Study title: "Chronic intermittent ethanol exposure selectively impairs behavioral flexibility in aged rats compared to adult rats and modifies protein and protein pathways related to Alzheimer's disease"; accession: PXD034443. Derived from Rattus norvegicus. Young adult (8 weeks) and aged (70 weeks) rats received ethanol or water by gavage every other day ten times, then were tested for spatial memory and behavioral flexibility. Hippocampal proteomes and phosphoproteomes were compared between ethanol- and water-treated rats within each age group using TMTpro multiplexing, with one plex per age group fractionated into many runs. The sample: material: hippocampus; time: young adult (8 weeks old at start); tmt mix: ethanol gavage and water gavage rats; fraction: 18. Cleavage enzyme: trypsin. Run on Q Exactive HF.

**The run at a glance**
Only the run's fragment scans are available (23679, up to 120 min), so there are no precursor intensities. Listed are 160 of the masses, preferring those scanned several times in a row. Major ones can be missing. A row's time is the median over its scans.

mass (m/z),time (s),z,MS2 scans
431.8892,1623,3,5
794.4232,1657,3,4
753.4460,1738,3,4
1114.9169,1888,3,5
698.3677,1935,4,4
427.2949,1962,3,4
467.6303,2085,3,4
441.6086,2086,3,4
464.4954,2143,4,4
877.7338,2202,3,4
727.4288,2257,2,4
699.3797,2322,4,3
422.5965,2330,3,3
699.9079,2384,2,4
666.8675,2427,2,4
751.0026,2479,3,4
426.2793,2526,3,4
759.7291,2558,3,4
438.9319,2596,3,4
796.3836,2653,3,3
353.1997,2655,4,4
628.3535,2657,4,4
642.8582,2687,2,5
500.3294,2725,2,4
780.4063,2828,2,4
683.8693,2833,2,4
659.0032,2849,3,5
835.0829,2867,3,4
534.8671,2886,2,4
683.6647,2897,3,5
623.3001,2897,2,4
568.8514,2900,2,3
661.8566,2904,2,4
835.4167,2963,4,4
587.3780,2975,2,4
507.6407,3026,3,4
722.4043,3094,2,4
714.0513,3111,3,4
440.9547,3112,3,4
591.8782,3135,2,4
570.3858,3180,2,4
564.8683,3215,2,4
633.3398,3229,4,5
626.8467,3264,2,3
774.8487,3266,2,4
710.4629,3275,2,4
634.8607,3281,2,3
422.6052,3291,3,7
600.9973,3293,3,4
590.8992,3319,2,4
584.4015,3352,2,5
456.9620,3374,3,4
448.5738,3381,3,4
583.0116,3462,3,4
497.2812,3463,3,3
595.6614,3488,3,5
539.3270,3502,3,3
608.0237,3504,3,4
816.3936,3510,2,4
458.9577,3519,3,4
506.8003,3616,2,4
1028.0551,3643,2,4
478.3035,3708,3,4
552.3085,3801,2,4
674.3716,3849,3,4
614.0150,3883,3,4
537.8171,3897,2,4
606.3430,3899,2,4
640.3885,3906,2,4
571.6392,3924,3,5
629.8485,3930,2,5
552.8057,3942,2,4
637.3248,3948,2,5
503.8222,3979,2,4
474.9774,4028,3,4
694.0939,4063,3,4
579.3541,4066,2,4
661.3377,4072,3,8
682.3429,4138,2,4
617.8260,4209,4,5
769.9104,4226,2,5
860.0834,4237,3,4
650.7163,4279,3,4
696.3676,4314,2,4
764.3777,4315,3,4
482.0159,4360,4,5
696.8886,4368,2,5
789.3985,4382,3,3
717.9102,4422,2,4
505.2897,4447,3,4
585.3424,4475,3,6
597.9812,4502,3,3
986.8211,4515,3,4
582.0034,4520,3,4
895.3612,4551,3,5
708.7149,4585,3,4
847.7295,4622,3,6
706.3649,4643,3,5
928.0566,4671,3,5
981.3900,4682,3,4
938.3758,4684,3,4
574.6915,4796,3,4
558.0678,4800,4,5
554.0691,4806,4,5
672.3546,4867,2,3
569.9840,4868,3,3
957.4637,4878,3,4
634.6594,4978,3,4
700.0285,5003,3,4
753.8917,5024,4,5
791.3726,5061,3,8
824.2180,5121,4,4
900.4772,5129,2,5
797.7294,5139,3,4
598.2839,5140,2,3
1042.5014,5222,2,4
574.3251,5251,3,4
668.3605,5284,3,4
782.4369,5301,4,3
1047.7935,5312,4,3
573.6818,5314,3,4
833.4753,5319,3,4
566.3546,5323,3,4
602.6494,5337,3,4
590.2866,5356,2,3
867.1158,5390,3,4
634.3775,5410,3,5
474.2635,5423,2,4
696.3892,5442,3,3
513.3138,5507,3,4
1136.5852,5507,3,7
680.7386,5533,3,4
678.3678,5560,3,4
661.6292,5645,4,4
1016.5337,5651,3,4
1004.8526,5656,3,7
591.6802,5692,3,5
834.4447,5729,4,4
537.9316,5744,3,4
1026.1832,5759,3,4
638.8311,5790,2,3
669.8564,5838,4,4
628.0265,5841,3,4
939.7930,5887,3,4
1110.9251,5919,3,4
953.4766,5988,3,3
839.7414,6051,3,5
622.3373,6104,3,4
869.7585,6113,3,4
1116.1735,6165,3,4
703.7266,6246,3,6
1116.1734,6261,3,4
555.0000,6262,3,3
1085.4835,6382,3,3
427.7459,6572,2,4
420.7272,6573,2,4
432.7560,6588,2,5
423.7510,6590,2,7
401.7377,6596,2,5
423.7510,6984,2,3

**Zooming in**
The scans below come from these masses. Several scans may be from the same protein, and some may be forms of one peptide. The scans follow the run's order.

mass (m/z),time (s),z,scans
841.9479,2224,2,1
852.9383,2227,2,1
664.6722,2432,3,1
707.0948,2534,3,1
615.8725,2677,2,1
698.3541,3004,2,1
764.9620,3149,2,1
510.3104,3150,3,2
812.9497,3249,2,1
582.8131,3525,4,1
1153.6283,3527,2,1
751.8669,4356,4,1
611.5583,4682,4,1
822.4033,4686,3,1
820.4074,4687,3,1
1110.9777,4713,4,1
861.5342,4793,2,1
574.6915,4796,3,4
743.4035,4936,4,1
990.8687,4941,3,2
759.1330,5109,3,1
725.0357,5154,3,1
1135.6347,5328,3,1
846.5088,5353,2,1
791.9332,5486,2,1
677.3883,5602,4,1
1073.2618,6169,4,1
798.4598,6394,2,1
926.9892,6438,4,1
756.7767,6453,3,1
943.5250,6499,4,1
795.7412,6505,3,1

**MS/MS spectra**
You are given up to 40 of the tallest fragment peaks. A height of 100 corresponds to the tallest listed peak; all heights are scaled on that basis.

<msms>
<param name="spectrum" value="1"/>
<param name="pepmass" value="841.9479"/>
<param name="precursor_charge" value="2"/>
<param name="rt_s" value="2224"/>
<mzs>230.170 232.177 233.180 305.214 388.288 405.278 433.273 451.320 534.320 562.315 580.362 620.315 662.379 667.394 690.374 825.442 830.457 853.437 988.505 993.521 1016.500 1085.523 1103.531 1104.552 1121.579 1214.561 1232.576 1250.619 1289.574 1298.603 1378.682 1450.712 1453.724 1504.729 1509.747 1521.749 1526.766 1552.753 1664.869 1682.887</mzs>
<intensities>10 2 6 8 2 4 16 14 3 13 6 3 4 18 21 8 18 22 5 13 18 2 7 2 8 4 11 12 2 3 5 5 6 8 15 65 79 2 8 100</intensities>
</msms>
Ranked matches:
  [TMTpro]-QEQYYSEK[TMTpro]	near certain
Identified fragments: 451.320 (y1), 580.362 (y2), 667.394 (y3), 830.457 (y4), 993.521 (y5), 1121.579 (y6), 1250.619 (y7), 433.273 (b1), 562.315 (b2), 690.374 (b3), 853.437 (b4), 1016.500 (b5), 1103.531 (b6), 1232.576 (b7), 1104.552 (y6-NH3), 1085.523 (b6-H2O), 1214.561 (b7-H2O), 405.278 (a1), 534.320 (a2), 662.379 (a3), 825.442 (a4), 988.505 (a5), 1682.887 (precursor), 305.214 (tag ion)

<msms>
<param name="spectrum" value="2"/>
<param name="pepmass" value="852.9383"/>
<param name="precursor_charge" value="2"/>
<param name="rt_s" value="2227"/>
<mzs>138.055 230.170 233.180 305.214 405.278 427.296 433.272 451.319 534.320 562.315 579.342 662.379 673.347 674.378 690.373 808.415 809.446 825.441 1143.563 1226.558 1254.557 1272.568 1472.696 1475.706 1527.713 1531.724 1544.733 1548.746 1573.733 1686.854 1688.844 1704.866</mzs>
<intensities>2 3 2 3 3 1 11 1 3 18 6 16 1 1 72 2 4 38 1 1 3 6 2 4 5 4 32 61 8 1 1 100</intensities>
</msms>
Relative to scan 1, this peptide measures about 21.98 Da heavier. Shared peaks include scan 1's b1, b2, b3 and y1. Shifted by that mass: scan 1's b7 to 1254.557, y6 to 1143.563.
Ranked matches:
  [TMTpro]-QEQYYSEK[TMTpro] + a sodium ion in place of a proton (+21.982 Da) (site open)	very likely
Identified fragments: 451.319 (y1), 1143.563 (y6), 433.272 (b1), 562.315 (b2), 690.373 (b3), 1254.557 (b7), 673.347 (b3-NH3), 405.278 (a1), 534.320 (a2), 662.379 (a3), 1226.558 (a7), 1704.866 (precursor), 305.214 (tag ion)

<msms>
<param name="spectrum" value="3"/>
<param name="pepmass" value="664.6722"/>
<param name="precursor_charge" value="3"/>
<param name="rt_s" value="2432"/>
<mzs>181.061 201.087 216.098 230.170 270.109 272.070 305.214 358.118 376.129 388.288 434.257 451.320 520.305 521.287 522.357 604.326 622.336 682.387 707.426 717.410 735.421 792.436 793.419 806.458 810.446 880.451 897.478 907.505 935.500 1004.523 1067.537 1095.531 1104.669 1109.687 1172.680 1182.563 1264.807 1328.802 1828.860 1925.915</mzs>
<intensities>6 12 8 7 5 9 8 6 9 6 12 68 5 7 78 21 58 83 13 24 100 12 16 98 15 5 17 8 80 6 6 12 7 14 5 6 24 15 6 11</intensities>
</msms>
Ranked matches:
  [TMTpro]-ESTLAEC[Carbamidomethyl]SQC[Carbamidomethyl]AK[TMTpro]	near certain
Identified fragments: 451.320 (y1), 522.357 (y2), 682.387 (y3), 810.446 (y4), 897.478 (y5), 434.257 (b1), 521.287 (b2), 622.336 (b3), 735.421 (b4), 806.458 (b5), 935.500 (b6), 1095.531 (b7), 1182.563 (b8), 792.436 (y4-H2O), 793.419 (y4-NH3), 880.451 (y5-NH3), 604.326 (b3-H2O), 717.410 (b4-H2O), 707.426 (a4), 907.505 (a6), 1067.537 (a7), 201.087 (internal-AE), 216.098 (internal-SQ), 358.118 (internal-C[Carbamidomethyl]SQ-H2O), 376.129 (internal-C[Carbamidomethyl]SQ), 305.214 (tag ion)

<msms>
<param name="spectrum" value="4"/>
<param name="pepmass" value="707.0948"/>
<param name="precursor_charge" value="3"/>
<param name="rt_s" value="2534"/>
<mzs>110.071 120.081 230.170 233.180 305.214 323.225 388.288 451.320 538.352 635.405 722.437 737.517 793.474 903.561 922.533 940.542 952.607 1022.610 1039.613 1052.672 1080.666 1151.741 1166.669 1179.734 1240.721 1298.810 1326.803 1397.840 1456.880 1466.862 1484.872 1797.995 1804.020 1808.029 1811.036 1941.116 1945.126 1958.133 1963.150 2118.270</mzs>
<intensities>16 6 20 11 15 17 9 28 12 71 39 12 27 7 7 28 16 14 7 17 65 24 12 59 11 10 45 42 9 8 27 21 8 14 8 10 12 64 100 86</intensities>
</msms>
Ranked matches:
  [TMTpro]-K[TMTpro]SQQVFASPSK[TMTpro]	near certain
Identified fragments: 451.320 (y1), 538.352 (y2), 635.405 (y3), 722.437 (y4), 793.474 (y5), 940.542 (y6), 1039.613 (y7), 737.517 (b1), 952.607 (b3), 1080.666 (b4), 1179.734 (b5), 1326.803 (b6), 1397.840 (b7), 1484.872 (b8), 922.533 (y6-H2O), 1466.862 (b8-H2O), 1052.672 (a4), 1151.741 (a5), 1298.810 (a6), 1456.880 (a8), 120.081 (immonium F), 305.214 (tag ion)

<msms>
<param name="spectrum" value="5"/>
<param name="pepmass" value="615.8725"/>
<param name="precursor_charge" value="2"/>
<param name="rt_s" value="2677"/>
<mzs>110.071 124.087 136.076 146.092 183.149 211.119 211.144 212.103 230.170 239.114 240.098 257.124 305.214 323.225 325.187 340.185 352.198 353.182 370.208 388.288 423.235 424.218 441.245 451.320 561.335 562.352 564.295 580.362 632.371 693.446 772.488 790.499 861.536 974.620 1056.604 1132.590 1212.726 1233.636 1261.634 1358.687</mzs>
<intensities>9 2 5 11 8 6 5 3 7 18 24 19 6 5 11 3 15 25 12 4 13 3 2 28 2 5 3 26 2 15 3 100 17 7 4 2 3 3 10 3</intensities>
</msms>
Ranked matches:
  QQLAPLEK[TMTpro]	near certain
Identified fragments: 451.320 (y1), 580.362 (y2), 693.446 (y3), 790.499 (y4), 861.536 (y5), 974.620 (y6), 257.124 (b2), 370.208 (b3), 441.245 (b4), 562.352 (y2-H2O), 772.488 (y4-H2O), 239.114 (b2-H2O), 240.098 (b2-NH3), 352.198 (b3-H2O), 353.182 (b3-NH3), 423.235 (b4-H2O), 424.218 (b4-NH3), 183.149 (internal-PL-CO), 211.144 (internal-PL), 340.185 (internal-PLE), 305.214 (tag ion)

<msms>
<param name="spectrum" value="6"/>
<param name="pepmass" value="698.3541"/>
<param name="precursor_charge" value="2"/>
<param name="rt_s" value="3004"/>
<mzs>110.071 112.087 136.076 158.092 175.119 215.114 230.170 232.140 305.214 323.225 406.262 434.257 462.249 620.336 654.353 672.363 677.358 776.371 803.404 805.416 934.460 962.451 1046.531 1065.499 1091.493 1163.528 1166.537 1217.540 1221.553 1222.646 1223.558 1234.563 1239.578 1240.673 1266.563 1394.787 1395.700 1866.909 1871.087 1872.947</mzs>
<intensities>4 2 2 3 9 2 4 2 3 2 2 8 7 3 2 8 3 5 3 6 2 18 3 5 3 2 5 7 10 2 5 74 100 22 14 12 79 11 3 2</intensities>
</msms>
Ranked matches:
  [TMTpro]-EWGQEMVGR	near certain
Identified fragments: 175.119 (y1), 232.140 (y2), 462.249 (y4), 776.371 (y7), 962.451 (y8), 434.257 (b1), 620.336 (b2), 677.358 (b3), 805.416 (b4), 934.460 (b5), 1065.499 (b6), 158.092 (y1-NH3), 215.114 (y2-NH3), 406.262 (a1), 1395.700 (precursor), 112.087 (immonium R-NH3), 305.214 (tag ion)

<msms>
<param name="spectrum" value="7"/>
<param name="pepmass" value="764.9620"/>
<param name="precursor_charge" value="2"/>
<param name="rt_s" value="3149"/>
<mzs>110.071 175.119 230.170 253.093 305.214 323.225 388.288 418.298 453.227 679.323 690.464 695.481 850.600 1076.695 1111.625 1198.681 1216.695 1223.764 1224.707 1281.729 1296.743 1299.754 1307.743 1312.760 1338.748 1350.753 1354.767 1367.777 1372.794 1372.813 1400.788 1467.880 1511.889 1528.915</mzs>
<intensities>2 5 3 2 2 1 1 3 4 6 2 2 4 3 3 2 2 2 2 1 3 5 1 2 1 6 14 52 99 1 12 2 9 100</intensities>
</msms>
Ranked matches:
  [TMTpro]-LK[TMTpro]PEFMR	very likely
Identified fragments: 175.119 (y1), 453.227 (y3), 679.323 (y5), 1111.625 (y6), 418.298 (b1), 850.600 (b2), 1076.695 (b4), 1223.764 (b5), 1528.915 (precursor), 305.214 (tag ion)

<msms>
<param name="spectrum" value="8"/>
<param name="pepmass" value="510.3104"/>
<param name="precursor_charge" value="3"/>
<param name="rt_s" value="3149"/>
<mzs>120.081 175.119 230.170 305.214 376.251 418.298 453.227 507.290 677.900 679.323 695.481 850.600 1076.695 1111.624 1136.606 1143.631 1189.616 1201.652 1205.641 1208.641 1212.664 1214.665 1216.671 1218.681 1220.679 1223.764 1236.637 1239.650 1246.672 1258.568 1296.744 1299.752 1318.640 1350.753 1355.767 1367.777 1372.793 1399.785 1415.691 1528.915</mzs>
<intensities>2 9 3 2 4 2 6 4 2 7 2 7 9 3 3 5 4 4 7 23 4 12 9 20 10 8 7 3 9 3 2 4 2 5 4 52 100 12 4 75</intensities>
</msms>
The same neutral mass as scan 7, at another charge and at about the same time. The peaks in common include scan 7's b1, b2, b4, b5, y1, y3, y5 and y6.
Ranked matches:
  [TMTpro]-LK[TMTpro]PEFMR	very likely
Identified fragments: 175.119 (y1), 453.227 (y3), 679.323 (y5), 1111.624 (y6), 418.298 (b1), 850.600 (b2), 1076.695 (b4), 1223.764 (b5), 677.900 (b6^2), 1528.915 (precursor), 120.081 (immonium F), 305.214 (tag ion)

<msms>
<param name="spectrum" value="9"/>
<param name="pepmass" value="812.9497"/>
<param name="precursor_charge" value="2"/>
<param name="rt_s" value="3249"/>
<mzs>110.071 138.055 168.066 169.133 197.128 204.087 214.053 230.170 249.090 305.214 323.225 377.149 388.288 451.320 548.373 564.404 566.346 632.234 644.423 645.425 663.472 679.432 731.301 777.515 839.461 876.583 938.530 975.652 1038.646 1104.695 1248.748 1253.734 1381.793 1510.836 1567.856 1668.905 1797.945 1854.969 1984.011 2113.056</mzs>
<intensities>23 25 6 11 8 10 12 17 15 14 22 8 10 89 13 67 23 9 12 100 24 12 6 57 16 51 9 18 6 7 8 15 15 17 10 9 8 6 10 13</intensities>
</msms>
Ranked matches:
  TM[Oxidation]QGSEVVNVLK[TMTpro]	near certain
Identified fragments: 451.320 (y1), 564.404 (y2), 663.472 (y3), 777.515 (y4), 876.583 (y5), 975.652 (y6), 1104.695 (y7), 1248.748 (y9), 249.090 (b2), 377.149 (b3), 632.234 (b6-H2O), 731.301 (b7-H2O), 305.214 (tag ion)

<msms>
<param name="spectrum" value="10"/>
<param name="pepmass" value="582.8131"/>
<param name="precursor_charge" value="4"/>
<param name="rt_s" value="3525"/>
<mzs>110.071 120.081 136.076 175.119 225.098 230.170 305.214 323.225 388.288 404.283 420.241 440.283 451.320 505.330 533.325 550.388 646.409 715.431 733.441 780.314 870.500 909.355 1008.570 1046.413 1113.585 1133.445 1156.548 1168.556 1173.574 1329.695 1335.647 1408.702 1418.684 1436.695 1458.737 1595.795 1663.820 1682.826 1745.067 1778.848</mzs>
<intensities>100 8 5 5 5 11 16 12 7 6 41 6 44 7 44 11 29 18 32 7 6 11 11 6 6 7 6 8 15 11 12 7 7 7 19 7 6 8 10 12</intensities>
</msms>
Ranked matches:
  [TMTpro]-DLLSHENAETLNDVK[TMTpro] + a sodium ion in place of a proton (+21.982 Da) (site open)	very likely
Identified fragments: 451.320 (y1), 550.388 (y2), 1329.695 (y9), 1458.737 (y10), 1595.795 (y11), 1682.826 (y12), 420.241 (b1), 533.325 (b2), 646.409 (b3), 733.441 (b4), 870.500 (b5), 1113.585 (b7), 1335.647 (b9), 1436.695 (b10), 1663.820 (b12), 1778.848 (b13), 715.431 (b4-H2O), 1418.684 (b10-H2O), 505.330 (a2), 1408.702 (a10), 225.098 (internal-SH), 110.071 (immonium H), 305.214 (tag ion)

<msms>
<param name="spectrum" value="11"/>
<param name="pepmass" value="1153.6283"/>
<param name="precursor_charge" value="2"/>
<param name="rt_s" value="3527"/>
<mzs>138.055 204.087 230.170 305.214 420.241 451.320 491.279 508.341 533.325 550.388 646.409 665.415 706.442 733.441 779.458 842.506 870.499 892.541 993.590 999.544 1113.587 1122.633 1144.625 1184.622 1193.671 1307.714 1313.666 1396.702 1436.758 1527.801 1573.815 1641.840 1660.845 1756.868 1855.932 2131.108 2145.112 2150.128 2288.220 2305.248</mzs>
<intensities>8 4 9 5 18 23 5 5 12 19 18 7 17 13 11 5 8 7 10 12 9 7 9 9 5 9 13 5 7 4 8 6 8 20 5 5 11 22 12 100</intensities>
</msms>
Against scan 10, the neutral mass is about 21.98 Da lighter. The peaks in common include that scan's b1, b2, b3, b4, b5, b7, y1 and y2. Shifted by that mass: scan 10's b9 to 1313.666, b12 to 1641.840, b13 to 1756.868, y9 to 1307.714, y10 to 1436.758.
Ranked matches:
  [TMTpro]-DLLSHENAETLNDVK[TMTpro]	near certain
Identified fragments: 451.320 (y1), 550.388 (y2), 665.415 (y3), 779.458 (y4), 892.541 (y5), 993.590 (y6), 1122.633 (y7), 1193.671 (y8), 1307.714 (y9), 1436.758 (y10), 1573.815 (y11), 1660.845 (y12), 420.241 (b1), 533.325 (b2), 646.409 (b3), 733.441 (b4), 870.499 (b5), 999.544 (b6), 1113.587 (b7), 1184.622 (b8), 1313.666 (b9), 1527.801 (b11), 1641.840 (b12), 1756.868 (b13), 1855.932 (b14), 1396.702 (b10-H2O), 842.506 (a5), 1144.625 (precursor-H2O^2), 305.214 (tag ion)

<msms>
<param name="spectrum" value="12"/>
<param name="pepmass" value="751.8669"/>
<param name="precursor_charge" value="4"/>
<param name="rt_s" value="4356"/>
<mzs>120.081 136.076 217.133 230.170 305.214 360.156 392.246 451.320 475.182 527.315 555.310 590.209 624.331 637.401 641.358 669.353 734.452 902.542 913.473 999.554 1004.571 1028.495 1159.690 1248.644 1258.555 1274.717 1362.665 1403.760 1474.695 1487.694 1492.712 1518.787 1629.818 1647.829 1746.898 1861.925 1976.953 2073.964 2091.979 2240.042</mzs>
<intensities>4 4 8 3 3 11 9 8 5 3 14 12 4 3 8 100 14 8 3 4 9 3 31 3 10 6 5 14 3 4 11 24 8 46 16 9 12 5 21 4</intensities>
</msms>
Ranked matches:
  [TMTpro]-SYNPFDDDVEDEDTRPAPWK[TMTpro]	near certain
Identified fragments: 451.320 (y1), 637.401 (y2), 734.452 (y3), 902.542 (y5), 1159.690 (y7), 1274.717 (y8), 1403.760 (y9), 1518.787 (y10), 1647.829 (y11), 1746.898 (y12), 1861.925 (y13), 1976.953 (y14), 2091.979 (y15), 392.246 (b1), 555.310 (b2), 669.353 (b3), 913.473 (b5), 1028.495 (b6), 1258.555 (b8), 1629.818 (y11-H2O), 2073.964 (y15-H2O), 527.315 (a2), 641.358 (a3), 360.156 (internal-PFD), 475.182 (internal-PFDD), 590.209 (internal-PFDDD), 120.081 (immonium F), 136.076 (immonium Y), 305.214 (tag ion)

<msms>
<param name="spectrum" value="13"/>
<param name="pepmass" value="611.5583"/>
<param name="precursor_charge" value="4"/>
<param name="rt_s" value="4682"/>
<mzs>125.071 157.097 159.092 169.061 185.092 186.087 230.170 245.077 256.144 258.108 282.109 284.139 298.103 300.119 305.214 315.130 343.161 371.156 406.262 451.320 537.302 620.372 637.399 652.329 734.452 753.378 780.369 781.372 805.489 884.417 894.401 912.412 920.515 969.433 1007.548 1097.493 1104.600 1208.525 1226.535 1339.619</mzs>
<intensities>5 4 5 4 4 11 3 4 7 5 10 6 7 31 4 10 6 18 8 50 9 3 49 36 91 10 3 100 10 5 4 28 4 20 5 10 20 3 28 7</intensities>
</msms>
Ranked matches:
  [TMTpro]-TMDEMGQEIPSDAPWK[TMTpro]	near certain
Identified fragments: 451.320 (y1), 637.399 (y2), 734.452 (y3), 805.489 (y4), 920.515 (y5), 1007.548 (y6), 1104.600 (y7), 406.262 (b1), 537.302 (b2), 652.329 (b3), 781.372 (b4), 912.412 (b5), 969.433 (b6), 1097.493 (b7), 1226.535 (b8), 1339.619 (b9), 620.372 (y2-NH3), 894.401 (b5-H2O), 1208.525 (b8-H2O), 753.378 (a4), 884.417 (a5), 157.097 (internal-PS-CO), 185.092 (internal-PS), 186.087 (internal-GQ), 245.077 (internal-DE), 256.144 (internal-PW-CO), 258.108 (internal-QE), 282.109 (internal-PSD-H2O), 284.139 (internal-PW), 300.119 (internal-PSD), 315.130 (internal-GQE), 371.156 (internal-PSDA), 159.092 (immonium W), 305.214 (tag ion)

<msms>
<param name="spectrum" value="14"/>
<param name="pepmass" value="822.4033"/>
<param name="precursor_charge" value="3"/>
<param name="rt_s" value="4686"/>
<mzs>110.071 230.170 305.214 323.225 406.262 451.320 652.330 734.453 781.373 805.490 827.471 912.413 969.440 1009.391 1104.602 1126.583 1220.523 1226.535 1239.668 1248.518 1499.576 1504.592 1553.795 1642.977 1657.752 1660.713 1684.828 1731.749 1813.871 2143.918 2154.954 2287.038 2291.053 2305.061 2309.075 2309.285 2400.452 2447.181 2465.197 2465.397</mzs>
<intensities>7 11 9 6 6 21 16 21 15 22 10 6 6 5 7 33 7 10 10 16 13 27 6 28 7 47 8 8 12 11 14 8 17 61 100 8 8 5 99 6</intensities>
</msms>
Against scan 13, this peptide measures about 21.98 Da heavier. Shared peaks include that scan's b3, b4, b5, b6, b8, y1, y3 and y4. Shifted by that mass: scan 13's y7 to 1126.583.
Ranked matches:
  [TMTpro]-TMDEMGQEIPSDAPWK[TMTpro] + a sodium ion in place of a proton (+21.982 Da) (site open)	very likely
Identified fragments: 451.320 (y1), 734.453 (y3), 805.490 (y4), 1126.583 (y7), 1239.668 (y8), 1553.795 (y11), 1684.828 (y12), 1813.871 (y13), 406.262 (b1), 652.330 (b3), 781.373 (b4), 912.413 (b5), 969.440 (b6), 1226.535 (b8), 1660.713 (b12), 1731.749 (b13), 2465.197 (precursor), 305.214 (tag ion)

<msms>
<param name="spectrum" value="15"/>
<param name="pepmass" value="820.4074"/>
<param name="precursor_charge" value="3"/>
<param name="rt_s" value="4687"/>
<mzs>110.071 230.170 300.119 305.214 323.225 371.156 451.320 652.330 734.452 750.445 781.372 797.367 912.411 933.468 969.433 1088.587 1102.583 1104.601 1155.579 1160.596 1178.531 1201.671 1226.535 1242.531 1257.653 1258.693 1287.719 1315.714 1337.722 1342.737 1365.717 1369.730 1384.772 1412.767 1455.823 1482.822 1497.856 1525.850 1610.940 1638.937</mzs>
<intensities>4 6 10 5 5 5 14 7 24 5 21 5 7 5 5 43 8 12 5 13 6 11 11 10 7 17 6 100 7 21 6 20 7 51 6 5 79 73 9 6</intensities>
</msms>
Compared with scan 13, the neutral mass is about 16.00 Da heavier. Recurring here: that scan's b3, b4, y1, y3 and y7. Moved by the same mass: scan 13's b8 to 1242.531.
Ranked matches:
  [TMTpro]-TMDEM[Oxidation]GQEIPSDAPWK[TMTpro]	very likely
Identified fragments: 451.320 (y1), 734.452 (y3), 1104.601 (y7), 652.330 (b3), 781.372 (b4), 1242.531 (b8), 1178.531 (b8-CH4SO), 305.214 (tag ion)

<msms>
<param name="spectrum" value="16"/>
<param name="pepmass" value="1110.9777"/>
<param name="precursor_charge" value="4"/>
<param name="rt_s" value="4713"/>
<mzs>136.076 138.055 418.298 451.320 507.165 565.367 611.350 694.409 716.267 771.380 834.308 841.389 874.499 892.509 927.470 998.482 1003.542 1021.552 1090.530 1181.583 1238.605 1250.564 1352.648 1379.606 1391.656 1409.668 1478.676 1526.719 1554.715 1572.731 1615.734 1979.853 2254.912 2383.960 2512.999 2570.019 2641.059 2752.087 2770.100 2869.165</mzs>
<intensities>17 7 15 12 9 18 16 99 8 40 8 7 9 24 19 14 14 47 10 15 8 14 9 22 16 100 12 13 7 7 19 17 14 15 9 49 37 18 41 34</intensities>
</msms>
Ranked matches:
  [TMTpro]-LFEPTEC[Carbamidomethyl]GNGYVEAGEEC[Carbamidomethyl]DC[Carbamidomethyl]GFHVEC[Carbamidomethyl]YGVC[Carbamidomethyl]C[Carbamidomethyl]K[TMTpro]	near certain
Identified fragments: 451.320 (y1), 611.350 (y2), 771.380 (y3), 927.470 (y5), 1090.530 (y6), 1250.564 (y7), 1379.606 (y8), 1478.676 (y9), 1615.734 (y10), 1979.853 (y13), 2254.912 (y15), 2383.960 (y16), 2512.999 (y17), 2570.019 (y18), 2641.059 (y19), 2770.100 (y20), 2869.165 (y21), 418.298 (b1), 565.367 (b2), 694.409 (b3), 892.509 (b5), 1021.552 (b6), 1181.583 (b7), 1238.605 (b8), 1352.648 (b9), 1409.668 (b10), 1572.731 (b11), 2752.087 (y20-H2O), 874.499 (b5-H2O), 1003.542 (b6-H2O), 1391.656 (b10-H2O), 1554.715 (b11-H2O), 136.076 (immonium Y)

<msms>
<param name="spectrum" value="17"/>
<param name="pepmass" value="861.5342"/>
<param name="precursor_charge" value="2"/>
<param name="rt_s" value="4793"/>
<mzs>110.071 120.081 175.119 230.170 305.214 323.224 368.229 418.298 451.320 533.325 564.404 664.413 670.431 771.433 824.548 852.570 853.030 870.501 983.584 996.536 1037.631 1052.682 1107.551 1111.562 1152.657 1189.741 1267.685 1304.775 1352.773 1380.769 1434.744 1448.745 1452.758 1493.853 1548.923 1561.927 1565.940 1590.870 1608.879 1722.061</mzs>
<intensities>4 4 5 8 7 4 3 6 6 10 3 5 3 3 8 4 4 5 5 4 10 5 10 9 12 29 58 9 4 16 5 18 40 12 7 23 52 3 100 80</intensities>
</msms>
Ranked matches:
  [TMTpro]-IDHTVLLGALPLR	near certain
Identified fragments: 175.119 (y1), 852.570 (y8), 1052.682 (y10), 1189.741 (y11), 1304.775 (y12), 418.298 (b1), 533.325 (b2), 771.433 (b4), 870.501 (b5), 983.584 (b6), 368.229 (y3-NH3), 1722.061 (precursor), 110.071 (immonium H), 305.214 (tag ion)

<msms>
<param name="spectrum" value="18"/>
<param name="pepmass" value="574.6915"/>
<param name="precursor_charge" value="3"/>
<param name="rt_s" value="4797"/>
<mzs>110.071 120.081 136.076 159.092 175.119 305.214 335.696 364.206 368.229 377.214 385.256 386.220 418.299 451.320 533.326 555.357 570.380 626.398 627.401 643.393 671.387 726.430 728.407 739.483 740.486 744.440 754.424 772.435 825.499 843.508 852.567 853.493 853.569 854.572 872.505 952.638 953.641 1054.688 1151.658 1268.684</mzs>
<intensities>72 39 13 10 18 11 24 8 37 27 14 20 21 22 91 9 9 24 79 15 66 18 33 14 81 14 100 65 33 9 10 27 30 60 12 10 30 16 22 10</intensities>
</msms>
Same neutral mass as scan 17, at another charge and at about the same time. The peaks in common include scan 17's b1, b2, y1 and y8.
Ranked matches:
  [TMTpro]-IDHTVLLGALPLR	near certain
Identified fragments: 175.119 (y1), 385.256 (y3), 626.398 (y6), 739.483 (y7), 852.567 (y8), 418.299 (b1), 533.326 (b2), 335.696 (b3^2), 386.220 (b4^2), 368.229 (y3-NH3), 377.214 (b4-H2O^2), 110.071 (immonium H), 305.214 (tag ion)

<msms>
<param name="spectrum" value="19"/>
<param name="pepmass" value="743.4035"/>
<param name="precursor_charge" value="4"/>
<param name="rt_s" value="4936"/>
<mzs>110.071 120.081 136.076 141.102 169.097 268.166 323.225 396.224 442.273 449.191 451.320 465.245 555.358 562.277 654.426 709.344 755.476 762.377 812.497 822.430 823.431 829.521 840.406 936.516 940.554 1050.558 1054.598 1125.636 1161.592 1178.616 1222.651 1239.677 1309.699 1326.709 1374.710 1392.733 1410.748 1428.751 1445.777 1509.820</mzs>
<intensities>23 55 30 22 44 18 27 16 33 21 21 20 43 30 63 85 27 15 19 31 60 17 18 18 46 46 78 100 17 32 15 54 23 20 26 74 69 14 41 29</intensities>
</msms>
Ranked matches:
  [TMTpro]-HLVTGQNANSTVPAVQNLLFLC[Carbamidomethyl]GGR	near certain
Identified fragments: 449.191 (y4), 562.277 (y5), 709.344 (y6), 822.430 (y7), 442.273 (b1), 555.358 (b2), 654.426 (b3), 755.476 (b4), 812.497 (b5), 940.554 (b6), 1054.598 (b7), 1125.636 (b8), 1239.677 (b9), 1326.709 (b10), 1222.651 (b9-NH3), 141.102 (internal-PA-CO), 169.097 (internal-PA), 268.166 (internal-VPA), 396.224 (internal-PAVQ), 110.071 (immonium H), 120.081 (immonium F)

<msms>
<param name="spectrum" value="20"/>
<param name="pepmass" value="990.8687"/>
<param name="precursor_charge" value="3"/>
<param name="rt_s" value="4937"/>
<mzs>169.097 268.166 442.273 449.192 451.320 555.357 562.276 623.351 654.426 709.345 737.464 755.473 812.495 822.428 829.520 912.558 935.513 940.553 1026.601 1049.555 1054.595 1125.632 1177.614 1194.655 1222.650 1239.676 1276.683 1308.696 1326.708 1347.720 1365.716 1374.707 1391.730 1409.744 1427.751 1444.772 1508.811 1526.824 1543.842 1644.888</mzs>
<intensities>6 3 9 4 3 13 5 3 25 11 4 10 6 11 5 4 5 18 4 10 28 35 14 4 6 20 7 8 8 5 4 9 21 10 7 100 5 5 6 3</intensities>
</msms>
Same neutral mass as scan 19, at another charge and at about the same time. The peaks in common include that scan's b7, b8, b9, b10, y4, y5, y6 and y7.
Ranked matches:
  [TMTpro]-HLVTGQNANSTVPAVQNLLFLC[Carbamidomethyl]GGR	near certain
Identified fragments: 449.192 (y4), 562.276 (y5), 709.345 (y6), 822.428 (y7), 935.513 (y8), 1049.555 (y9), 1177.614 (y10), 1276.683 (y11), 1347.720 (y12), 1444.772 (y13), 1543.842 (y14), 1644.888 (y15), 442.273 (b1), 555.357 (b2), 654.426 (b3), 755.473 (b4), 812.495 (b5), 940.553 (b6), 1054.595 (b7), 1125.632 (b8), 1239.676 (b9), 1326.708 (b10), 1427.751 (b11), 1526.824 (b12), 737.464 (b4-H2O), 1222.650 (b9-NH3), 1308.696 (b10-H2O), 1409.744 (b11-H2O), 1508.811 (b12-H2O), 912.558 (a6), 1026.601 (a7), 169.097 (internal-PA), 268.166 (internal-VPA), 623.351 (internal-PAVQNL)

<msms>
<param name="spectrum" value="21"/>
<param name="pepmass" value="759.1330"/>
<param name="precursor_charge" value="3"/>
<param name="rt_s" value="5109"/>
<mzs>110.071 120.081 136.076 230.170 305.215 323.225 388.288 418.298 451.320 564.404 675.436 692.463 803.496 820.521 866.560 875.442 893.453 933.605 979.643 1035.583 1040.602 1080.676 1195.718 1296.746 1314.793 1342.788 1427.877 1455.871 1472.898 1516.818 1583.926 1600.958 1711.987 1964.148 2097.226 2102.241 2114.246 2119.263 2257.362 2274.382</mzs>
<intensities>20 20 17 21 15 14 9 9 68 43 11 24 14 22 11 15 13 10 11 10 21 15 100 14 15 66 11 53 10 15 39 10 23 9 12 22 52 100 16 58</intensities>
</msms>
Ranked matches:
  [TMTpro]-K[TMTpro]ELTDFLQQLK[TMTpro]	near certain
Identified fragments: 451.320 (y1), 564.404 (y2), 692.463 (y3), 820.521 (y4), 933.605 (y5), 1296.746 (y8), 866.560 (b2), 979.643 (b3), 1195.718 (b5), 1342.788 (b6), 1455.871 (b7), 1583.926 (b8), 1711.987 (b9), 675.436 (y3-NH3), 803.496 (y4-NH3), 1314.793 (a6), 1427.877 (a7), 120.081 (immonium F), 305.215 (tag ion)

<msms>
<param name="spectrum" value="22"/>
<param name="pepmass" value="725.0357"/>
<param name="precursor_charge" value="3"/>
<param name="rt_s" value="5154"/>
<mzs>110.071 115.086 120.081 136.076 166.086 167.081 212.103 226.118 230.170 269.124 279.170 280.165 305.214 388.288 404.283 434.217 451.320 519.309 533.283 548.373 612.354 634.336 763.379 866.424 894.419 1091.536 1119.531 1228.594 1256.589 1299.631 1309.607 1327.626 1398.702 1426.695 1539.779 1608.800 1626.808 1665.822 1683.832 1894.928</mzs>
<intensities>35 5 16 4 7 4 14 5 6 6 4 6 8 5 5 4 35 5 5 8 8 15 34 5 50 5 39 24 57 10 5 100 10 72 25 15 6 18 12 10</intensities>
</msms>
Ranked matches:
  [TMTpro]-VDDEMPQHAVLSGPNLF	near certain
Identified fragments: 166.086 (y1), 279.170 (y2), 404.283 (b1), 519.309 (b2), 634.336 (b3), 763.379 (b4), 894.419 (b5), 1119.531 (b7), 1256.589 (b8), 1327.626 (b9), 1426.695 (b10), 1539.779 (b11), 1626.808 (b12), 1683.832 (b13), 1894.928 (b15), 1309.607 (b9-H2O), 1608.800 (b12-H2O), 1665.822 (b13-H2O), 866.424 (a5), 1091.536 (a7), 1228.594 (a8), 1299.631 (a9), 1398.702 (a10), 212.103 (internal-PN), 226.118 (internal-PQ), 269.124 (internal-GPN), 434.217 (internal-PQHA), 533.283 (internal-PQHAV), 110.071 (immonium H), 120.081 (immonium F), 305.214 (tag ion)

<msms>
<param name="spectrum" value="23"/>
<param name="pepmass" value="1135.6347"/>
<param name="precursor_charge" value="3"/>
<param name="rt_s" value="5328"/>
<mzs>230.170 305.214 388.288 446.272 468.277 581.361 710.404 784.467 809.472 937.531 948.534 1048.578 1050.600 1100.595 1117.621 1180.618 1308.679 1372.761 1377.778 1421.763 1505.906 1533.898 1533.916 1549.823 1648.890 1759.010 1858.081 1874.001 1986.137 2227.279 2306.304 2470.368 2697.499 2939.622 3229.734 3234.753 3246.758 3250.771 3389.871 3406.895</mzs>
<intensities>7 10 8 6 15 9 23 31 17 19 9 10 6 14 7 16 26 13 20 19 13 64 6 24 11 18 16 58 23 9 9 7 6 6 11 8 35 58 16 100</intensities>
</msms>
Ranked matches:
  [TMTpro]-YLEVQYK[TMTpro]PQVQIQMTYPLQGLTR	very likely
Identified fragments: 446.272 (y4), 784.467 (y7), 1048.578 (y9), 468.277 (b1), 581.361 (b2), 710.404 (b3), 809.472 (b4), 937.531 (b5), 1100.595 (b6), 305.214 (tag ion)

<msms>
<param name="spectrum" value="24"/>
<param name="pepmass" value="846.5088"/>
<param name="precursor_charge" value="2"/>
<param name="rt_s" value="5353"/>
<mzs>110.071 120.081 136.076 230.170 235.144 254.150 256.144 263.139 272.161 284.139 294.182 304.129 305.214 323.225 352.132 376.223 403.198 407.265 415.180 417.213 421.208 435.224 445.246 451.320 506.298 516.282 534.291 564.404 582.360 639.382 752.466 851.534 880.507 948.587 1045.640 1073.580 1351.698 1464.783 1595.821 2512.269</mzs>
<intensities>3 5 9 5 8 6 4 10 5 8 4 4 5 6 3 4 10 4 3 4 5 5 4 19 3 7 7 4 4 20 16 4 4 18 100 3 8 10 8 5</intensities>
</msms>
Ranked matches:
  YVISAIPPVLGMK[TMTpro]	near certain
Identified fragments: 451.320 (y1), 582.360 (y2), 639.382 (y3), 752.466 (y4), 851.534 (y5), 948.587 (y6), 1045.640 (y7), 263.139 (b2), 376.223 (b3), 534.291 (b5), 445.246 (b4-H2O), 516.282 (b5-H2O), 235.144 (a2), 506.298 (a5), 254.150 (internal-ISA-H2O), 272.161 (internal-ISA), 294.182 (internal-PPV), 407.265 (internal-IPPV), 136.076 (immonium Y), 305.214 (tag ion)

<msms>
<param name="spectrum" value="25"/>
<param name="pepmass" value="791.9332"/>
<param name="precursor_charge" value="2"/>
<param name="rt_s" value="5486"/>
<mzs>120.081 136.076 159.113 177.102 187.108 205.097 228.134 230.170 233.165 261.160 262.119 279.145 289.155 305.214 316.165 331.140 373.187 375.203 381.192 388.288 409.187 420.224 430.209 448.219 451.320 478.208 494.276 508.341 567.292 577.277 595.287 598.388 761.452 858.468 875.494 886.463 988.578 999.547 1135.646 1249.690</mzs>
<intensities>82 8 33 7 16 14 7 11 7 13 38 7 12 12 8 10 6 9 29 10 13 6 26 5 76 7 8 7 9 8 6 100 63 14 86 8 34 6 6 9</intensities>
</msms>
Ranked matches:
  SVFGGFINYFK[TMTpro]	near certain
Identified fragments: 451.320 (y1), 598.388 (y2), 761.452 (y3), 875.494 (y4), 988.578 (y5), 1135.646 (y6), 1249.690 (y8), 187.108 (b2), 448.219 (b5), 595.287 (b6), 858.468 (y4-NH3), 316.165 (b3-H2O), 373.187 (b4-H2O), 430.209 (b5-H2O), 577.277 (b6-H2O), 159.113 (a2), 420.224 (a5), 567.292 (a6), 177.102 (internal-FG-CO), 205.097 (internal-FG), 228.134 (internal-IN), 233.165 (internal-FI-CO), 261.160 (internal-FI), 262.119 (internal-FGG), 375.203 (internal-FIN), 409.187 (internal-FGGF), 120.081 (immonium F), 136.076 (immonium Y), 305.214 (tag ion)

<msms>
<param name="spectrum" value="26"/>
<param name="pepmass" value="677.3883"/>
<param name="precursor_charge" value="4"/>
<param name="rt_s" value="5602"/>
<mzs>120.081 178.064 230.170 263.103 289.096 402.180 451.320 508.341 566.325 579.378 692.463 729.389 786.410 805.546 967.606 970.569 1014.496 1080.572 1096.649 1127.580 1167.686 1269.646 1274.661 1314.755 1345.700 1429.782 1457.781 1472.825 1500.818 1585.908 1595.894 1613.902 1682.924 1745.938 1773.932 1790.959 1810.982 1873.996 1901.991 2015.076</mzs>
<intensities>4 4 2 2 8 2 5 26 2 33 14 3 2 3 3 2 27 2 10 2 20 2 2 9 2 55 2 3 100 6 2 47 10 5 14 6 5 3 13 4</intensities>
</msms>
Ranked matches:
  [TMTpro]-TK[TMTpro]EEAFDAIC[Carbamidomethyl]QLIAGK[TMTpro]	near certain
Identified fragments: 451.320 (y1), 508.341 (y2), 579.378 (y3), 692.463 (y4), 805.546 (y5), 967.606 (b3), 1096.649 (b4), 1167.686 (b5), 1314.755 (b6), 1429.782 (b7), 1500.818 (b8), 1613.902 (b9), 1773.932 (b10), 1901.991 (b11), 2015.076 (b12), 1595.894 (b9-H2O), 1472.825 (a8), 1585.908 (a9), 1745.938 (a10), 1873.996 (a11), 263.103 (internal-FD), 289.096 (internal-C[Carbamidomethyl]Q), 402.180 (internal-IC[Carbamidomethyl]Q), 120.081 (immonium F)

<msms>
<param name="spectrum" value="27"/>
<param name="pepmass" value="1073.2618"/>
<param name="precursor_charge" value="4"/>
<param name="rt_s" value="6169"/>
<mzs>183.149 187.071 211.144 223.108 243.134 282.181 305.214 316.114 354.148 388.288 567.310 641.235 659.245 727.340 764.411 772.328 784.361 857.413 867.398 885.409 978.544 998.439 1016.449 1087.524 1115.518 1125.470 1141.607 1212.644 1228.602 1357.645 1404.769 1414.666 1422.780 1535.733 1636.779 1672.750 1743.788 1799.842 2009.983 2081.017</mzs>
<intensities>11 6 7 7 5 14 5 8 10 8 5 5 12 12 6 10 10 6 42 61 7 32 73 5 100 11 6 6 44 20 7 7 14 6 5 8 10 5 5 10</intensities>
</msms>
Ranked matches:
  [TMTpro]-DFC[Carbamidomethyl]GTMVIEGEEAPIAYTLDDTK[TMTpro]PDGSC[Carbamidomethyl]AAIMGF	very likely
Identified fragments: 223.108 (y2), 354.148 (y3), 1125.470 (y11), 567.310 (b2), 727.340 (b3), 784.361 (b4), 885.409 (b5), 1016.449 (b6), 1115.518 (b7), 1228.602 (b8), 1357.645 (b9), 1414.666 (b10), 1672.750 (b12), 1743.788 (b13), 867.398 (b5-H2O), 998.439 (b6-H2O), 857.413 (a5), 1087.524 (a7), 183.149 (internal-PI-CO), 187.071 (internal-EG), 211.144 (internal-PI), 243.134 (internal-IE), 282.181 (internal-API), 316.114 (internal-EGE), 764.411 (internal-DDTK[TMTpro]), 305.214 (tag ion)

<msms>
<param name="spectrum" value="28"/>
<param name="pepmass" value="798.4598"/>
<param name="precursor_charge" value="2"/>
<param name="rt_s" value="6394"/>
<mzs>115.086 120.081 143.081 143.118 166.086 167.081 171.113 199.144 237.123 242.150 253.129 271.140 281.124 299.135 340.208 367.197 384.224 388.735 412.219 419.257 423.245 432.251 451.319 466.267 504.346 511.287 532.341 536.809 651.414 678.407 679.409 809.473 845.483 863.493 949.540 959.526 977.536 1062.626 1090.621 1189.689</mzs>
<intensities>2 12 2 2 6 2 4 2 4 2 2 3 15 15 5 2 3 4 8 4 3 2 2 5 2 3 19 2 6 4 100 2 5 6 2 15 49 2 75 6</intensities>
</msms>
Ranked matches:
  [TMTpro]-NLFPSNLVVAAF	near certain
Identified fragments: 166.086 (y1), 237.123 (y2), 419.257 (b1), 532.341 (b2), 679.409 (b3), 863.493 (b5), 977.536 (b6), 1090.621 (b7), 1189.689 (b8), 845.483 (b5-H2O), 959.526 (b6-H2O), 504.346 (a2), 651.414 (a3), 949.540 (a6), 1062.626 (a7), 115.086 (internal-AA-CO), 143.081 (internal-AA), 143.118 (internal-VA-CO), 171.113 (internal-VA), 199.144 (internal-VV), 242.150 (internal-VAA), 281.124 (internal-PSN-H2O), 299.135 (internal-PSN), 412.219 (internal-PSNL), 511.287 (internal-PSNLV), 120.081 (immonium F)

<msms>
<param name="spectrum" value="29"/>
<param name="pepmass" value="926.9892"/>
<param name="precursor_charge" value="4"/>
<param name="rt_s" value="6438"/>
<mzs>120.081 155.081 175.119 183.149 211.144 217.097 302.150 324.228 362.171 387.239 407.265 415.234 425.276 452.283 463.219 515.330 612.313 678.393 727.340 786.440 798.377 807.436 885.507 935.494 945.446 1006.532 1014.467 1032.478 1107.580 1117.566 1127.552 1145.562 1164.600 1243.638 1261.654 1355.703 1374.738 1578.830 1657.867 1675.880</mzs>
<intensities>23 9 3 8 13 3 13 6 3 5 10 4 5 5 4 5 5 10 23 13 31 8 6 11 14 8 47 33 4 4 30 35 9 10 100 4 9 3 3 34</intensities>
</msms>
Ranked matches:
  [TMTpro]-FC[Carbamidomethyl]DAFSIPLITFVDVPGFLPGTAQEYGGIIR	near certain
Identified fragments: 175.119 (y1), 515.330 (y5), 678.393 (y6), 807.436 (y7), 935.494 (y8), 1006.532 (y9), 1107.580 (y10), 1164.600 (y11), 1261.654 (y12), 1374.738 (y13), 1578.830 (y15), 1675.880 (y16), 452.283 (b1), 612.313 (b2), 727.340 (b3), 798.377 (b4), 945.446 (b5), 1032.478 (b6), 1145.562 (b7), 1355.703 (b9), 1243.638 (y12-H2O), 1657.867 (y16-H2O), 1014.467 (b6-H2O), 1127.552 (b7-H2O), 1117.566 (a7), 155.081 (internal-PG), 183.149 (internal-IP-CO), 211.144 (internal-IP), 302.150 (internal-PGF), 324.228 (internal-IPL), 362.171 (internal-FVD), 415.234 (internal-PGFL), 425.276 (internal-PLIT), 463.219 (internal-TFVD), 120.081 (immonium F)

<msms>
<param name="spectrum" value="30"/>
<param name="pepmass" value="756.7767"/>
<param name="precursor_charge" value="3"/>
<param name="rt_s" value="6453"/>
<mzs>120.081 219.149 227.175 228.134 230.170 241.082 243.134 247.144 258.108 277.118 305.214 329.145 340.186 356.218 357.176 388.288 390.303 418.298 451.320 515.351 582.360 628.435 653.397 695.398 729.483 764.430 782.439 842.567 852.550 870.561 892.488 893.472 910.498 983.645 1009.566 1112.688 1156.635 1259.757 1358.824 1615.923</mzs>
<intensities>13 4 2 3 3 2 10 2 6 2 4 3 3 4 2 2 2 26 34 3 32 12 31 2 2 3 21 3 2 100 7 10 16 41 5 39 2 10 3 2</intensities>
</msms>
Ranked matches:
  [TMTpro]-LPLEILEFVQEAMK[TMTpro]	near certain
Identified fragments: 451.320 (y1), 582.360 (y2), 653.397 (y3), 782.439 (y4), 910.498 (y5), 1009.566 (y6), 1156.635 (y7), 418.298 (b1), 515.351 (b2), 628.435 (b3), 870.561 (b5), 983.645 (b6), 1112.688 (b7), 1259.757 (b8), 1358.824 (b9), 1615.923 (b11), 764.430 (y4-H2O), 892.488 (y5-H2O), 893.472 (y5-NH3), 852.550 (b5-H2O), 390.303 (a1), 842.567 (a5), 219.149 (internal-FV-CO), 227.175 (internal-IL), 228.134 (internal-VQ), 243.134 (internal-LE), 247.144 (internal-FV), 258.108 (internal-QE), 277.118 (internal-EF), 329.145 (internal-QEA), 340.186 (internal-PLE), 356.218 (internal-LEI), 357.176 (internal-VQE), 695.398 (internal-PLEILE), 120.081 (immonium F), 305.214 (tag ion)

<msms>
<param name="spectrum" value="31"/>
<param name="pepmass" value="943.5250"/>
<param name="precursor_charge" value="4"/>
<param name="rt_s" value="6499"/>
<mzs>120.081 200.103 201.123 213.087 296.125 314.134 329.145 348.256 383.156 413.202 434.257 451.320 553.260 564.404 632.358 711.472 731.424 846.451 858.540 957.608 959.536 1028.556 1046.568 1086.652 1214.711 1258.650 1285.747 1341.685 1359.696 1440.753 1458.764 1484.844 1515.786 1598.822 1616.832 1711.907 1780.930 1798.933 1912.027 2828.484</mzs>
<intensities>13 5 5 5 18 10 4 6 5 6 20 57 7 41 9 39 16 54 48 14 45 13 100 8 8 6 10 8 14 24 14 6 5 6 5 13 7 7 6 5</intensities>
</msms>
Ranked matches:
  [TMTpro]-EPTVDISPDTVGTLSLIMLAQAQEVFFLK[TMTpro]	near certain
Identified fragments: 451.320 (y1), 564.404 (y2), 711.472 (y3), 858.540 (y4), 957.608 (y5), 1086.652 (y6), 1214.711 (y7), 1285.747 (y8), 1484.844 (y10), 434.257 (b1), 632.358 (b3), 731.424 (b4), 846.451 (b5), 959.536 (b6), 1046.568 (b7), 1258.650 (b9), 1359.696 (b10), 1458.764 (b11), 1515.786 (b12), 1616.832 (b13), 1028.556 (b7-H2O), 1341.685 (b10-H2O), 1440.753 (b11-H2O), 1598.822 (b13-H2O), 1711.907 (b14-H2O), 1798.933 (b15-H2O), 1912.027 (b16-H2O), 200.103 (internal-AQ), 201.123 (internal-TV), 213.087 (internal-PD), 296.125 (internal-PDT-H2O), 314.134 (internal-PDT), 329.145 (internal-AQE), 413.202 (internal-PTVD), 120.081 (immonium F)

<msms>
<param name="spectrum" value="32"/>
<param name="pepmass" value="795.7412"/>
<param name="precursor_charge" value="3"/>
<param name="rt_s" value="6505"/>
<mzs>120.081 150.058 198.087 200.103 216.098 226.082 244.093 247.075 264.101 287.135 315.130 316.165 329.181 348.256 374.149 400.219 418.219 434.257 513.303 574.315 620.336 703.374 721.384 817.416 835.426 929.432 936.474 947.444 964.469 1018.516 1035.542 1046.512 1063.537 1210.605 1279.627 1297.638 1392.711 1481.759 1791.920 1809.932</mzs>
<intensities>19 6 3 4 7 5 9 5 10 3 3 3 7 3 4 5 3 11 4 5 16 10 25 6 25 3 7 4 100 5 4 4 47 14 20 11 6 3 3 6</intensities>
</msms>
Ranked matches:
  [TMTpro]-EWTNEVFSLATNLLAQNM	near certain
Identified fragments: 150.058 (y1), 264.101 (y2), 434.257 (b1), 620.336 (b2), 721.384 (b3), 835.426 (b4), 964.469 (b5), 1063.537 (b6), 1210.605 (b7), 1297.638 (b8), 1481.759 (b10), 1809.932 (b13), 247.075 (y2-NH3), 374.149 (y3-H2O), 703.374 (b3-H2O), 817.416 (b4-H2O), 947.444 (b5-NH3), 1046.512 (b6-NH3), 1279.627 (b8-H2O), 1392.711 (b9-H2O), 1791.920 (b13-H2O), 936.474 (a5), 1035.542 (a6), 198.087 (internal-TN-H2O), 200.103 (internal-AQ), 216.098 (internal-TN), 226.082 (internal-NE-H2O), 244.093 (internal-NE), 287.135 (internal-ATN), 329.181 (internal-TNL), 400.219 (internal-LATN), 120.081 (immonium F)

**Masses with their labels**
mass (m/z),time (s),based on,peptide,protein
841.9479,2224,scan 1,[TMTpro]-QEQYYSEK[TMTpro],Plcb1
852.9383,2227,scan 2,[TMTpro]-QEQYYSEK[TMTpro] + a sodium ion in place of a proton (+21.982 Da) (site open),Plcb1
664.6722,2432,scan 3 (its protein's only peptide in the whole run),[TMTpro]-ESTLAEC[Carbamidomethyl]SQC[Carbamidomethyl]AK[TMTpro],Clcc1 (rests on one peptide)
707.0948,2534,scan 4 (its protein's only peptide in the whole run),[TMTpro]-K[TMTpro]SQQVFASPSK[TMTpro],Uncharacterized protein KIAA0930 homolog (Q4G008) (rests on one peptide)
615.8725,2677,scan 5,QQLAPLEK[TMTpro],Mcu
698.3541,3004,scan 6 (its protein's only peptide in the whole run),[TMTpro]-EWGQEMVGR,Svop (rests on one peptide)
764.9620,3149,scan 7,[TMTpro]-LK[TMTpro]PEFMR,Plcb1 (or a close relative)
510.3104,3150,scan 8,[TMTpro]-LK[TMTpro]PEFMR,Plcb1 (or a close relative)
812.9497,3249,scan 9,TM[Oxidation]QGSEVVNVLK[TMTpro],Pdcd6ip
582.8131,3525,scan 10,"[TMTpro]-DLLSHENAETLNDVK[TMTpro] plus a sodium ion in place of a proton (+21.982 Da), site not determined",Mcu
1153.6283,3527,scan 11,[TMTpro]-DLLSHENAETLNDVK[TMTpro],Mcu
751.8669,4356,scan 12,[TMTpro]-SYNPFDDDVEDEDTRPAPWK[TMTpro],Snap29
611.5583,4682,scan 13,[TMTpro]-TMDEMGQEIPSDAPWK[TMTpro],Maob
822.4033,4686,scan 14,[TMTpro]-TMDEMGQEIPSDAPWK[TMTpro] + a sodium ion in place of a proton (+21.982 Da) (site open),Maob
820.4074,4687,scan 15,[TMTpro]-TMDEM[Oxidation]GQEIPSDAPWK[TMTpro],Maob
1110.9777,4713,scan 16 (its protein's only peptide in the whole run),[TMTpro]-LFEPTEC[Carbamidomethyl]GNGYVEAGEEC[Carbamidomethyl]DC[Carbamidomethyl]GFHVEC[Carbamidomethyl]YGVC[Carbamidomethyl]C[Carbamidomethyl]K[TMTpro],Adam23 (rests on one peptide)
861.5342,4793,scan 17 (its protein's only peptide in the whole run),[TMTpro]-IDHTVLLGALPLR,Ptpmt1 (rests on one peptide)
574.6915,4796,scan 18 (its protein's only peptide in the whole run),[TMTpro]-IDHTVLLGALPLR,Ptpmt1 (rests on one peptide)
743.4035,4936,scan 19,[TMTpro]-HLVTGQNANSTVPAVQNLLFLC[Carbamidomethyl]GGR,Gatd1
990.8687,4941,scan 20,[TMTpro]-HLVTGQNANSTVPAVQNLLFLC[Carbamidomethyl]GGR,Gatd1
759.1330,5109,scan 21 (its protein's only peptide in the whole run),[TMTpro]-K[TMTpro]ELTDFLQQLK[TMTpro],Dzip3 (rests on one peptide)
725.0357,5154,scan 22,[TMTpro]-VDDEMPQHAVLSGPNLF,Cadm1
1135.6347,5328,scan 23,[TMTpro]-YLEVQYK[TMTpro]PQVQIQMTYPLQGLTR,Cadm1
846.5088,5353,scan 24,YVISAIPPVLGMK[TMTpro],Maob
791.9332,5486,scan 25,SVFGGFINYFK[TMTpro],Snap29
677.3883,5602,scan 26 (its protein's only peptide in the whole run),[TMTpro]-TK[TMTpro]EEAFDAIC[Carbamidomethyl]QLIAGK[TMTpro],Tppp3 (rests on one peptide)
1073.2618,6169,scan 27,[TMTpro]-DFC[Carbamidomethyl]GTMVIEGEEAPIAYTLDDTK[TMTpro]PDGSC[Carbamidomethyl]AAIMGF,Maob
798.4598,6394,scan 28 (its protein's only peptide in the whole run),[TMTpro]-NLFPSNLVVAAF,Slc1a4 (rests on one peptide)
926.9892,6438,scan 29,[TMTpro]-FC[Carbamidomethyl]DAFSIPLITFVDVPGFLPGTAQEYGGIIR,Pccb
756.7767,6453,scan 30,[TMTpro]-LPLEILEFVQEAMK[TMTpro],Plcb1
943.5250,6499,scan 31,[TMTpro]-EPTVDISPDTVGTLSLIMLAQAQEVFFLK[TMTpro],Pdcd6ip
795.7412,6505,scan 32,[TMTpro]-EWTNEVFSLATNLLAQNM,Plcb1

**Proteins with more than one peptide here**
- Scans 1, 2, 7, 8, 30 and 32: 4 peptides of 1-phosphatidylinositol 4,5-bisphosphate phosphodiesterase beta-1 (Plcb1, P10687). These scans cover residues 129-146, 650-656, 1021-1028 and 1157-1170 of its 1216 residues. 1 of the peptides could also come from a close relative.
- Scans 5, 10 and 11: 2 peptides of Calcium uniporter protein (Mcu, A6K3V1). These scans cover residues 165-179 and 211-218 of its 350 residues.
- Scans 9 and 31: 2 peptides of Programmed cell death 6-interacting protein (Pdcd6ip, Q9QZA2). These scans cover residues 174-202 and 547-558 of its 873 residues.
- Scans 12 and 25: 2 peptides of Synaptosomal-associated protein 29 (Snap29, Q9Z2P6). These scans cover residues 7-26 and 114-124 of its 257 residues.
- Scans 13, 14, 15, 24 and 27: 3 peptides of Amine oxidase [flavin-containing] B (Maob, P19643). These scans cover residues 121-136, 259-271 and 310-343 of its 520 residues.
- Scans 22 and 23: 2 peptides of Cell adhesion molecule 1 (Cadm1, Q6AYP5). These scans cover residues 239-261 and 286-302 of its 476 residues.